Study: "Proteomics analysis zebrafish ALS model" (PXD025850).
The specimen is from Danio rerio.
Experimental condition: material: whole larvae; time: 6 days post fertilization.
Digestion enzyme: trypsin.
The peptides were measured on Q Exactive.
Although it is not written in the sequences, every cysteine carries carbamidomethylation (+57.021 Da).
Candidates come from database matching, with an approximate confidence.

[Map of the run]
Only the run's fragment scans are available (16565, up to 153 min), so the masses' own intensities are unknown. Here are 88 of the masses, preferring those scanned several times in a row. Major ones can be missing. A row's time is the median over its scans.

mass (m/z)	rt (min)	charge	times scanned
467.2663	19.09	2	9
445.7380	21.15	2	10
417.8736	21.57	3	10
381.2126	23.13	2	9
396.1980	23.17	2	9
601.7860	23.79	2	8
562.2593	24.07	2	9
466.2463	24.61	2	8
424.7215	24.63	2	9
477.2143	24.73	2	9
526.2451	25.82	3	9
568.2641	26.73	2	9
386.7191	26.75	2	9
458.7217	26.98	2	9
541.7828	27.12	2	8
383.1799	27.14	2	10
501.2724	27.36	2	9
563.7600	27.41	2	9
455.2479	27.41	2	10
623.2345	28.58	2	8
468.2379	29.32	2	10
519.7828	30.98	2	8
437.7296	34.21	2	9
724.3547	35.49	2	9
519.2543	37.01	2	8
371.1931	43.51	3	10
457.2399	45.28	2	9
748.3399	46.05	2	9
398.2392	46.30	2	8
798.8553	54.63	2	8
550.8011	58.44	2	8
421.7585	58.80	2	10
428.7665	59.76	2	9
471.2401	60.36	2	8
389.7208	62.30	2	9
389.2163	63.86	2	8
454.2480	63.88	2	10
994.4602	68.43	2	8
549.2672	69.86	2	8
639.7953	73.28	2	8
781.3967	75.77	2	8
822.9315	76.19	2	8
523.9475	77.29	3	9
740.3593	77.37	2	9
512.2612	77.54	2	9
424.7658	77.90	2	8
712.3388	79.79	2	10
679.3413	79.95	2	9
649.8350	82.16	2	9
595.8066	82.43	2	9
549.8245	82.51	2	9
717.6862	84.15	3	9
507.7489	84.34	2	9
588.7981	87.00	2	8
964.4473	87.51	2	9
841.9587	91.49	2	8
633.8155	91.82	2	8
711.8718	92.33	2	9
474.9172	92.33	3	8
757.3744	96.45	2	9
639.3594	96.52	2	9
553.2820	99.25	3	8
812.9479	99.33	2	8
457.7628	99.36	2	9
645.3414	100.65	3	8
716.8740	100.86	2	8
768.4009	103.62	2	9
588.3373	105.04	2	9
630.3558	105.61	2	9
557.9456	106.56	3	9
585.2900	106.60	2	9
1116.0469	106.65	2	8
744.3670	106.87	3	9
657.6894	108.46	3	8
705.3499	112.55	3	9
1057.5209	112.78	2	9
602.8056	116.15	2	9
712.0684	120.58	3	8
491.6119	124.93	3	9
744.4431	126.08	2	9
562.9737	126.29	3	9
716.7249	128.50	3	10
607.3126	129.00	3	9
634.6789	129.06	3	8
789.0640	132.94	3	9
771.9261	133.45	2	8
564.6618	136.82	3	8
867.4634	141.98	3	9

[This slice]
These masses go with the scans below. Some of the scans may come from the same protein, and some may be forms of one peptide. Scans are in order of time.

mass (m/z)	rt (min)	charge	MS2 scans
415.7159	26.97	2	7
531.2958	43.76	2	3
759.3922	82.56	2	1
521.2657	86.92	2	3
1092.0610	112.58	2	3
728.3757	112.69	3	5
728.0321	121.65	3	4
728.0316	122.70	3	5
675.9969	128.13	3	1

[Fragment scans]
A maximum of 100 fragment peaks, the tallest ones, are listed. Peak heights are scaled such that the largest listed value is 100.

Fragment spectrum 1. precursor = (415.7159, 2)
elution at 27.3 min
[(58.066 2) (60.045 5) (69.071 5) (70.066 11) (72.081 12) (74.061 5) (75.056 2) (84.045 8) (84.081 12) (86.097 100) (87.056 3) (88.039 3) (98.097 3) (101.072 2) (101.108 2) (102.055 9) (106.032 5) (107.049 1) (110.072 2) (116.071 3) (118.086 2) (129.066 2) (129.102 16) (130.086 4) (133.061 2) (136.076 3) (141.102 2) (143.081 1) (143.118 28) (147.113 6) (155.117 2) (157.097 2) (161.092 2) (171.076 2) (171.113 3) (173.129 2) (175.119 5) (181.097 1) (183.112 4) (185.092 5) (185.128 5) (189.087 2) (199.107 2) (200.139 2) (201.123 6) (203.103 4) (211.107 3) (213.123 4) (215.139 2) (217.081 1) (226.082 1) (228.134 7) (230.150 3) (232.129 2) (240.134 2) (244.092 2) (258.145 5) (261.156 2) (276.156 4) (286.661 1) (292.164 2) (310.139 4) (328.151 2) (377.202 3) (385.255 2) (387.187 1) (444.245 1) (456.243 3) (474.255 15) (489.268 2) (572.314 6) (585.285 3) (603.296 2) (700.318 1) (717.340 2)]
Identified fragments:
147.11,y1
276.16,y2
377.20,y3
474.26,y4
603.30,y5
717.34,y6
228.13,b2
129.10,y1-H2O
130.09,y1-NH3
258.15,y2-H2O
456.24,y4-H2O
585.29,y5-H2O
700.32,y6-NH3
211.11,b2-NH3
200.14,a2
171.11,PT-CO internal
181.10,PT-H2O internal
199.11,PT internal
226.08,NE-H2O internal
244.09,NE internal
310.14,EPT-H2O internal
328.15,EPT internal
70.07,imm(P)
74.06,imm(T)
84.05,imm(E-H2O)
84.08,imm(K-NH3)
86.10,imm(L/I)
87.06,imm(N)
101.11,imm(K)
102.06,imm(E)
Ranking:
1. INEPTEK | very high
Source protein: Myomesin 1A (skelemin) (myom1a, A0A8M1NUG4)

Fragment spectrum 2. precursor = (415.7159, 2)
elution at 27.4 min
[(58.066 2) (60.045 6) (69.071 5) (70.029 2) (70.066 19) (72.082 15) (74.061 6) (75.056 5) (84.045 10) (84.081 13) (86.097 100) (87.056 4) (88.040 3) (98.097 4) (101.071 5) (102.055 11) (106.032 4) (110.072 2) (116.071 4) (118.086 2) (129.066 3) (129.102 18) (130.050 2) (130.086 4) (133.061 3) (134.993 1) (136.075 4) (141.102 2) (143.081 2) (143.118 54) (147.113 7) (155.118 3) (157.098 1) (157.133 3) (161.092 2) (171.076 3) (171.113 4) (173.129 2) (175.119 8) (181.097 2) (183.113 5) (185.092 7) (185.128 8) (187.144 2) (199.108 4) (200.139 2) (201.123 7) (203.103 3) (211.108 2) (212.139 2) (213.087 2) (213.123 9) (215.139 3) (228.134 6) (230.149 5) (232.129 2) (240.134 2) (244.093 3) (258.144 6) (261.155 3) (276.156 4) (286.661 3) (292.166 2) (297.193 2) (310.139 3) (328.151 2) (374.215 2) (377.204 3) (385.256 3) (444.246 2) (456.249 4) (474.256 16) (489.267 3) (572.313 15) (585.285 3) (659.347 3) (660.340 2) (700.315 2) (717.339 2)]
Same precursor as scan 1 and at about the same time. Recurring here: scan 1's b2, y1, y2, y3, y4 and y6.
Identified fragments:
147.11,y1
276.16,y2
377.20,y3
474.26,y4
717.34,y6
228.13,b2
129.10,y1-H2O
130.09,y1-NH3
258.14,y2-H2O
456.25,y4-H2O
585.29,y5-H2O
700.32,y6-NH3
211.11,b2-NH3
200.14,a2
310.14,EPT-H2O internal
328.15,EPT internal
70.07,imm(P)
74.06,imm(T)
84.05,imm(E-H2O)
84.08,imm(K-NH3)
86.10,imm(L/I)
87.06,imm(N)
102.06,imm(E)
Ranking:
1. INEPTEK | very high
Source protein: Myomesin 1A (skelemin) (myom1a, A0A8M1NUG4)

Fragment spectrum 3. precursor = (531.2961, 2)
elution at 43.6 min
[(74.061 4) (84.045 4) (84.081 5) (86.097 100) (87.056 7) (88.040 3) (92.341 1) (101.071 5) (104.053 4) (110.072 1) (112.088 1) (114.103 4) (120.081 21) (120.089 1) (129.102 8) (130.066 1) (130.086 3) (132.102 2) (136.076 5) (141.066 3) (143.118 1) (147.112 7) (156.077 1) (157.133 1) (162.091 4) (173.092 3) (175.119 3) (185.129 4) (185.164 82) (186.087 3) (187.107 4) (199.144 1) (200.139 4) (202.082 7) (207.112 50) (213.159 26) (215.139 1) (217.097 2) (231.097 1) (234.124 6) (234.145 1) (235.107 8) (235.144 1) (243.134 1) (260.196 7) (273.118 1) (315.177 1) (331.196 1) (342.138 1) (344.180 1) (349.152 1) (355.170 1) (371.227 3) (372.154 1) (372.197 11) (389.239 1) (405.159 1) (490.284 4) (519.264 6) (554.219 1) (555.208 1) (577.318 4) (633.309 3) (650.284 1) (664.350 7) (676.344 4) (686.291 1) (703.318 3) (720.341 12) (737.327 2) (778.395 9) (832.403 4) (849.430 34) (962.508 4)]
Identified fragments:
147.11,y1
260.20,y2
389.24,y3
490.28,y4
577.32,y5
664.35,y6
778.40,y7
849.43,y8
962.51,y9
213.16,b2
129.10,y1-H2O
130.09,y1-NH3
371.23,y3-H2O
832.40,y8-NH3
185.16,a2
157.13,IA-CO internal
185.13,IA internal
186.09,AN internal
202.08,NS internal
215.14,EL-CO internal
231.10,TE internal
243.13,EL internal
273.12,ANS internal
344.18,TEL internal
405.16,SSTE internal
74.06,imm(T)
84.05,imm(E-H2O)
84.08,imm(K-NH3)
86.10,imm(L/I)
87.06,imm(N)
Ranking:
1. VIANSSTELK | very high
Source protein: Myomesin 1A (skelemin) (myom1a, A0A8M1NUG4)

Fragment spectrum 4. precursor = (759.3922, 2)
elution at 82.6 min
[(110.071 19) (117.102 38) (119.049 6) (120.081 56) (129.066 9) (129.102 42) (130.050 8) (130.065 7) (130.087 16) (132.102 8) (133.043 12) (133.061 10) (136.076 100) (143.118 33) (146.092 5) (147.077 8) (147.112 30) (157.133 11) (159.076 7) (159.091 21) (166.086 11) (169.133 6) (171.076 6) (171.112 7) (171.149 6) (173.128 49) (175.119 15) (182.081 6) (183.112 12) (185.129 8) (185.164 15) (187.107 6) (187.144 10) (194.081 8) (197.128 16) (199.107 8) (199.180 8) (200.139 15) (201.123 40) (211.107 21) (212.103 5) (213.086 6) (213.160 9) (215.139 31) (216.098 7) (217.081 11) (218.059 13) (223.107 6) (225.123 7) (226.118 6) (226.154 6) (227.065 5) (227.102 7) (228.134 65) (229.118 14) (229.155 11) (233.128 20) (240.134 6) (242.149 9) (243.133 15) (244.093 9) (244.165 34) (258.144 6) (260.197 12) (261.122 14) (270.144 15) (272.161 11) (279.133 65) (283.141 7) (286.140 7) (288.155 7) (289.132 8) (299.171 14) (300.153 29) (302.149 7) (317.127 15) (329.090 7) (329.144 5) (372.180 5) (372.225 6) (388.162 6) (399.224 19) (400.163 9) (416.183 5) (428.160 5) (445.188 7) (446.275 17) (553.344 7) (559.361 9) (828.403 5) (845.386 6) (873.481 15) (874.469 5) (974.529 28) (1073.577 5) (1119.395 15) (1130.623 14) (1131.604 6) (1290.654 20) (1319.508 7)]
Identified fragments:
147.11,y1
260.20,y2
446.28,y3
559.36,y4
873.48,y7
974.53,y8
1130.62,y10
1290.65,y11
228.13,b2
388.16,b3
445.19,b4
129.10,y1-H2O
130.09,y1-NH3
211.11,b2-NH3
428.16,b4-NH3
200.14,a2
240.13,GVT-H2O internal
258.14,GVT internal
317.13,CGV internal
133.04,imm(C(cam))
159.09,imm(W)
Ranking:
1. VQCGVTGEQLWLK | very high
Source protein: Myomesin 1A (skelemin) (myom1a, A0A8M1NUG4)

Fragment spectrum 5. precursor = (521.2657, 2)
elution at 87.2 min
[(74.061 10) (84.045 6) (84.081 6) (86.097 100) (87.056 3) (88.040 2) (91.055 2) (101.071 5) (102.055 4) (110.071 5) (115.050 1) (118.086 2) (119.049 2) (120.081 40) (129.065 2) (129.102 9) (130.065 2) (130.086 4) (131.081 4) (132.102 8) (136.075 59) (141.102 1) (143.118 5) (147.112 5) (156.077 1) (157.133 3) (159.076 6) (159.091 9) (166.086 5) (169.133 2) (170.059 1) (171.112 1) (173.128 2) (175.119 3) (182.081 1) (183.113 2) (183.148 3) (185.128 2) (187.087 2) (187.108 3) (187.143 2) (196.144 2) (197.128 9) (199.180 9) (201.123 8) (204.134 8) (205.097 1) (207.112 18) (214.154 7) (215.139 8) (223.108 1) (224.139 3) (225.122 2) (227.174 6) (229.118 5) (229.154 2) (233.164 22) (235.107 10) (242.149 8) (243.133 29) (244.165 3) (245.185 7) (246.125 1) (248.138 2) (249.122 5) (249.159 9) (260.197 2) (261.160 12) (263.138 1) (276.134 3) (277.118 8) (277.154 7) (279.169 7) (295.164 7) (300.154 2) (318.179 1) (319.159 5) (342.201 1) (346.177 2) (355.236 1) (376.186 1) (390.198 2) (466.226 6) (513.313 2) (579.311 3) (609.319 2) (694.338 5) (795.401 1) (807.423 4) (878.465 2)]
Identified fragments:
147.11,y1
204.13,y2
319.16,y3
466.23,y4
579.31,y5
694.34,y6
807.42,y7
878.47,y8
235.11,b2
129.10,y1-H2O
130.09,y1-NH3
187.11,y2-NH3
207.11,a2
157.13,AI-CO internal
185.13,AI internal
201.12,ID-CO internal
229.12,ID internal
233.16,IF-CO internal
261.16,IF internal
300.15,AID internal
342.20,IDI internal
376.19,DIF internal
84.08,imm(K-NH3)
86.10,imm(L/I)
88.04,imm(D)
120.08,imm(F)
136.08,imm(Y)
Ranking:
1. YAIDIFDGK | very high
Source protein: Myomesin 1A (skelemin) (myom1a, A0A8M1NUG4)

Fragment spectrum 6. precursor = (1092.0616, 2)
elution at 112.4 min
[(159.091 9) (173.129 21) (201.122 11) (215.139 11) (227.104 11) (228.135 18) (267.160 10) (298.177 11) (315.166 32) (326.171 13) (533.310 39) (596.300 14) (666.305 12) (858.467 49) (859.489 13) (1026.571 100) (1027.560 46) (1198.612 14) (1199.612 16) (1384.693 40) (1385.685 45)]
Identified fragments:
533.31,y4
858.47,y7
1026.57,y9
1198.61,y11
1384.69,y12
201.12,b2
315.17,b3
173.13,a2
215.14,LT internal
227.10,PE internal
228.14,LN internal
326.17,PEV internal
159.09,imm(W)
1199.61,y11 M+1
1385.69,y12 M+1
Ranking:
1. SLNLTGNVWGDPAPEVSWIK | high
Source protein: Myomesin 1A (skelemin) (myom1a, A0A8M1NUG4)

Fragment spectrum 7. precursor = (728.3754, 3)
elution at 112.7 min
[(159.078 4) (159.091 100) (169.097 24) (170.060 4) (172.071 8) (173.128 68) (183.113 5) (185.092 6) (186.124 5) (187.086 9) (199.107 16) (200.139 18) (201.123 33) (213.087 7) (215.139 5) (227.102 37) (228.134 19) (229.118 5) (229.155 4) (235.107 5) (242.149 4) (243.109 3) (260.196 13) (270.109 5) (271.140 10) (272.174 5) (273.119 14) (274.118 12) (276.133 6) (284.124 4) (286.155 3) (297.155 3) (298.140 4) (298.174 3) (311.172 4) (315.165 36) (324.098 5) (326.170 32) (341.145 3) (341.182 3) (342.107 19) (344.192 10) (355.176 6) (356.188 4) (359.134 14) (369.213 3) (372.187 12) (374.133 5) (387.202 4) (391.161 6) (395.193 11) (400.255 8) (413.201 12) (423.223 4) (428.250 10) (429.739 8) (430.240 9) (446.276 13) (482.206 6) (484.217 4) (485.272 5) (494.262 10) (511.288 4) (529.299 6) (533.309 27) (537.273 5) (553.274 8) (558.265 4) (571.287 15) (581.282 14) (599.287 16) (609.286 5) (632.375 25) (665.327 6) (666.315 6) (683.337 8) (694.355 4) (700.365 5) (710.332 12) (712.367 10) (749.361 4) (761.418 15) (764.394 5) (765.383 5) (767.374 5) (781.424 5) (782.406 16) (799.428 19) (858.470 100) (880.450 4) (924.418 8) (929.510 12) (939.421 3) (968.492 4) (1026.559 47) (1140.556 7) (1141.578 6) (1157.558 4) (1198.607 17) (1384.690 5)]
Same neutral mass as scan 6, in a different charge state and at about the same time. Recurring here: that scan's b2, b3, y4, y7, y9, y11 and y12.
Identified fragments:
260.20,y2
446.28,y3
533.31,y4
632.38,y5
761.42,y6
858.47,y7
429.74,y7²⁺
929.51,y8
1026.56,y9
1141.58,y10
1198.61,y11
1384.69,y12
201.12,b2
315.17,b3
428.25,b4
529.30,b5
700.37,b7
799.43,b8
1157.56,b11
183.11,b2-H2O
297.16,b3-H2O
298.14,b3-NH3
511.29,b5-H2O
683.34,b7-NH3
781.42,b8-H2O
782.41,b8-NH3
173.13,a2
400.26,a4
169.10,PA internal
172.07,GN internal
185.09,DP-CO internal
199.11,PE-CO internal
200.14,LN-CO internal
213.09,DP internal
215.14,LT internal
227.10,PE internal
228.13,LN internal
229.12,EV internal
270.11,GDP internal
271.14,GNV internal
273.12,TGN internal
274.12,SW internal
284.12,DPA internal
286.16,VW internal
326.17,PEV internal
341.15,GDPA internal
359.13,WGD internal
372.19,TGNV internal
387.20,SWI internal
395.19,PAPE internal
413.20,PEVS internal
494.26,PAPEV internal
712.37,PEVSWI internal
159.09,imm(W)
Ranking:
1. SLNLTGNVWGDPAPEVSWIK | very high
Source protein: Myomesin 1A (skelemin) (myom1a, A0A8M1NUG4)

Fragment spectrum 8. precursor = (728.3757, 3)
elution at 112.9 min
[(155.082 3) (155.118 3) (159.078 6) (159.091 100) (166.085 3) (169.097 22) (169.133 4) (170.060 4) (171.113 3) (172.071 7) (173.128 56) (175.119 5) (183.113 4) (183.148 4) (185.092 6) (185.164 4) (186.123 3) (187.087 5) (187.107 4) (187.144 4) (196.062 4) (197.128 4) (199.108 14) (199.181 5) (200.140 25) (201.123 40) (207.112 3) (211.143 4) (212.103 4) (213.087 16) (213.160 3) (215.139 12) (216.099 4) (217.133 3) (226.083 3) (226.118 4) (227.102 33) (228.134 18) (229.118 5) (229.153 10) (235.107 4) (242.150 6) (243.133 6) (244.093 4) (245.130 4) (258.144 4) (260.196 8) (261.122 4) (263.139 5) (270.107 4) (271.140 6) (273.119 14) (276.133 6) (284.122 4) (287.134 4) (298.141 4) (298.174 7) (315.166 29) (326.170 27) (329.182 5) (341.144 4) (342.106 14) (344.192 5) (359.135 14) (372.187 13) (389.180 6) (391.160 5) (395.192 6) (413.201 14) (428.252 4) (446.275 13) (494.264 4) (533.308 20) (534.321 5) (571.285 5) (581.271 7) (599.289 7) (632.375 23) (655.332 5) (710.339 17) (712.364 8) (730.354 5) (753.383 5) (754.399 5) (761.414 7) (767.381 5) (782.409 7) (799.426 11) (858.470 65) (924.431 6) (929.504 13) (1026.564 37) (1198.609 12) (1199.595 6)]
The same precursor as scan 7 and at about the same time. Shared peaks include scan 7's y3, y4, y5, y6, y7, y8, y9 and y11.
Identified fragments:
260.20,y2
446.28,y3
533.31,y4
632.38,y5
761.41,y6
858.47,y7
929.50,y8
1026.56,y9
1198.61,y11
201.12,b2
315.17,b3
428.25,b4
799.43,b8
183.11,b2-H2O
298.14,b3-NH3
782.41,b8-NH3
173.13,a2
169.10,PA internal
172.07,GN internal
185.09,DP-CO internal
187.11,VS internal
187.14,LT-CO internal
197.13,LT-H2O internal
199.11,PE-CO internal
200.14,LN-CO internal
213.09,DP internal
215.14,LT internal
227.10,PE internal
228.13,LN internal
229.12,EV internal
270.11,GDP internal
271.14,GNV internal
273.12,TGN internal
284.12,DPA internal
326.17,PEV internal
329.18,NLT internal
341.14,GDPA internal
359.14,WGD internal
372.19,TGNV internal
395.19,PAPE internal
413.20,PEVS internal
494.26,PAPEV internal
712.36,PEVSWI internal
159.09,imm(W)
Ranking:
1. SLNLTGNVWGDPAPEVSWIK | very high
Source protein: Myomesin 1A (skelemin) (myom1a, A0A8M1NUG4)

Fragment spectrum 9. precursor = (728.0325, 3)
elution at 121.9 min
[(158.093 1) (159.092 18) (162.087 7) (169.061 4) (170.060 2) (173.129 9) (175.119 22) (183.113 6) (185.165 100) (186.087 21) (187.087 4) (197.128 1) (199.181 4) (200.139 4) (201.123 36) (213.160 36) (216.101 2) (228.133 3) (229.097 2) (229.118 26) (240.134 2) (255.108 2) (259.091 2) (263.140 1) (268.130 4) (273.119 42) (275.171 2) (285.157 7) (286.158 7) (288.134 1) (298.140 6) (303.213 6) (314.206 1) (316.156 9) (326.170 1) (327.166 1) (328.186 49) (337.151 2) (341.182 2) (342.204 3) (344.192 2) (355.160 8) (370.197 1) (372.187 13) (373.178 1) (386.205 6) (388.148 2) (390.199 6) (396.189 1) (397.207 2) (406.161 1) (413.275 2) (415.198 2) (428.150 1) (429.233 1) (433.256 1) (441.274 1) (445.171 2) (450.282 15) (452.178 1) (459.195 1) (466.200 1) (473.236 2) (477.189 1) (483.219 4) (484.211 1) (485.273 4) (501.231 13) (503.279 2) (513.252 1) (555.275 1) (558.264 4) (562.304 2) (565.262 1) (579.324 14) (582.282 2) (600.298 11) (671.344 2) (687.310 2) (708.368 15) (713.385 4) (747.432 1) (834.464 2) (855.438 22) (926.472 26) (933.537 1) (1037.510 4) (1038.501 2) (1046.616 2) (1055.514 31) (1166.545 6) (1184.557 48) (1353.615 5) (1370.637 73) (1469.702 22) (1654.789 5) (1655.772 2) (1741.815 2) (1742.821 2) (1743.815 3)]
Identified fragments:
175.12,y1
303.21,y2
450.28,y3
579.32,y4
708.37,y5
855.44,y6
926.47,y7
1055.51,y8
1184.56,y9
1370.64,y10
1469.70,y11
1654.79,y13
1741.82,y14
213.16,b2
328.19,b3
441.27,b4
713.39,b7
158.09,y1-NH3
433.26,y3-NH3
1037.51,y8-H2O
1166.55,y9-H2O
1353.62,y10-NH3
185.17,a2
413.28,a4
173.13,LS-CO internal
183.11,LS-H2O internal
186.09,GQ internal
200.14,QV-CO internal
201.12,LS internal
228.13,QV internal
229.12,LD internal
255.11,SGQ-H2O internal
259.09,EE internal
273.12,SGQ internal
285.16,GQV internal
342.20,LDL internal
372.19,SGQV internal
386.21,LSGQ internal
388.15,FEE-H2O internal
406.16,FEE internal
415.20,VWE internal
429.23,LDLS internal
445.17,WEE internal
159.09,imm(W)
1742.82,y14 M+1
1743.82,y14 M+2
Ranking:
1. VLDLSGQVWEEAFEEFKR | very high
Source protein: Myomesin 1A (skelemin) (myom1a, A0A8M1NUG4)

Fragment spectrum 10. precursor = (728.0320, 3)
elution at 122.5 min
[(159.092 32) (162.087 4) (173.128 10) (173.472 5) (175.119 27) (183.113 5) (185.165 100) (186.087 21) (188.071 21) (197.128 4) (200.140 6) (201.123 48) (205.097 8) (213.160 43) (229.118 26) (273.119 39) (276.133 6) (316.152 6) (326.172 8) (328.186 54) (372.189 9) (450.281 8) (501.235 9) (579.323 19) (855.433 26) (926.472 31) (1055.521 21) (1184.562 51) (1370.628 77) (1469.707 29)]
The same precursor as scan 9. The peaks in common include that scan's y3, y4, y6, y7, y8, y9, y10 and y11.
Identified fragments:
175.12,y1
450.28,y3
579.32,y4
855.43,y6
926.47,y7
1055.52,y8
1184.56,y9
1370.63,y10
1469.71,y11
213.16,b2
328.19,b3
185.17,a2
173.13,LS-CO internal
183.11,LS-H2O internal
186.09,GQ internal
201.12,LS internal
229.12,LD internal
273.12,SGQ internal
316.15,DLS internal
372.19,SGQV internal
159.09,imm(W)
Ranking:
1. VLDLSGQVWEEAFEEFKR | very high
Source protein: Myomesin 1A (skelemin) (myom1a, A0A8M1NUG4)

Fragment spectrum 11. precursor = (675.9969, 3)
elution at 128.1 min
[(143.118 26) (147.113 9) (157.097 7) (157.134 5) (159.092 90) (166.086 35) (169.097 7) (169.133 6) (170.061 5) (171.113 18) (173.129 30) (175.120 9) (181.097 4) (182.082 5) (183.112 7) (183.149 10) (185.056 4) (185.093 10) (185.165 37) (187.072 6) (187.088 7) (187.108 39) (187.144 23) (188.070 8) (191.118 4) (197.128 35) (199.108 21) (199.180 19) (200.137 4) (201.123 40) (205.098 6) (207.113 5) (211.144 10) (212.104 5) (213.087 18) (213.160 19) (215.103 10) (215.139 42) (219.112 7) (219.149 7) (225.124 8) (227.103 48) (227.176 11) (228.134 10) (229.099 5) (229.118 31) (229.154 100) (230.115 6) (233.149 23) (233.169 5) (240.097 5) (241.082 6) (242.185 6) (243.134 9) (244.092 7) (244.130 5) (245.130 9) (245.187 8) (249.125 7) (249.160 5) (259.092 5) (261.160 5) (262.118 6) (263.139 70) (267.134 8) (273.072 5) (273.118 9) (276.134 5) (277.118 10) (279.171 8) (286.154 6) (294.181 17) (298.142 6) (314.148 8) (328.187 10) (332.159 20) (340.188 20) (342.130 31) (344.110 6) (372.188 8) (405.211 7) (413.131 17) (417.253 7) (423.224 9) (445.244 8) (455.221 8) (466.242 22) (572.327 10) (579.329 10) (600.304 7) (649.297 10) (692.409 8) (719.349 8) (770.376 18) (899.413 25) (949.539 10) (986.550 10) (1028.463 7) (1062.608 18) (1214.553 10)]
Compared with scan 10, the neutral mass is about 156.11 Da lighter. The peaks in common include scan 10's b2 and b3. Moved by the same mass: that scan's y3 to 294.18 (y2 here), y4 to 423.22 (y3 here), y7 to 770.38 (y6 here), y8 to 899.41 (y7 here), y9 to 1028.46 (y8 here).
Identified fragments:
147.11,y1
294.18,y2
423.22,y3
770.38,y6
899.41,y7
1028.46,y8
1214.55,y9
213.16,b2
328.19,b3
405.21,y3-H2O
185.17,a2
159.09,imm(W)
Ranking:
1. VLDLSGQVWEEAFEEFK | very high
Source protein: Myomesin 1A (skelemin) (myom1a, A0A8M1NUG4)

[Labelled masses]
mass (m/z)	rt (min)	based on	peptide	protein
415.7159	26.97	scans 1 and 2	INEPTEK	myom1a
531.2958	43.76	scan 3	VIANSSTELK	myom1a
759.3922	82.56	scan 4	VQCGVTGEQLWLK	myom1a
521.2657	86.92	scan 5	YAIDIFDGK	myom1a
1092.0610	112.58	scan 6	SLNLTGNVWGDPAPEVSWIK	myom1a
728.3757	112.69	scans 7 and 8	SLNLTGNVWGDPAPEVSWIK	myom1a
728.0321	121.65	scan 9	VLDLSGQVWEEAFEEFKR	myom1a
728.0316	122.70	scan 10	VLDLSGQVWEEAFEEFKR	myom1a
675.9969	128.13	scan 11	VLDLSGQVWEEAFEEFK	myom1a

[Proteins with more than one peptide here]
- Scans 1, 2, 3, 4, 5, 6, 7, 8, 9, 10 and 11: 7 peptides of Myomesin 1A (skelemin) (myom1a, A0A8M1NUG4). These scans cover residues 1267-1276, 1314-1333, 1338-1346, 1352-1369 and 1398-1417 of its 1483 residues.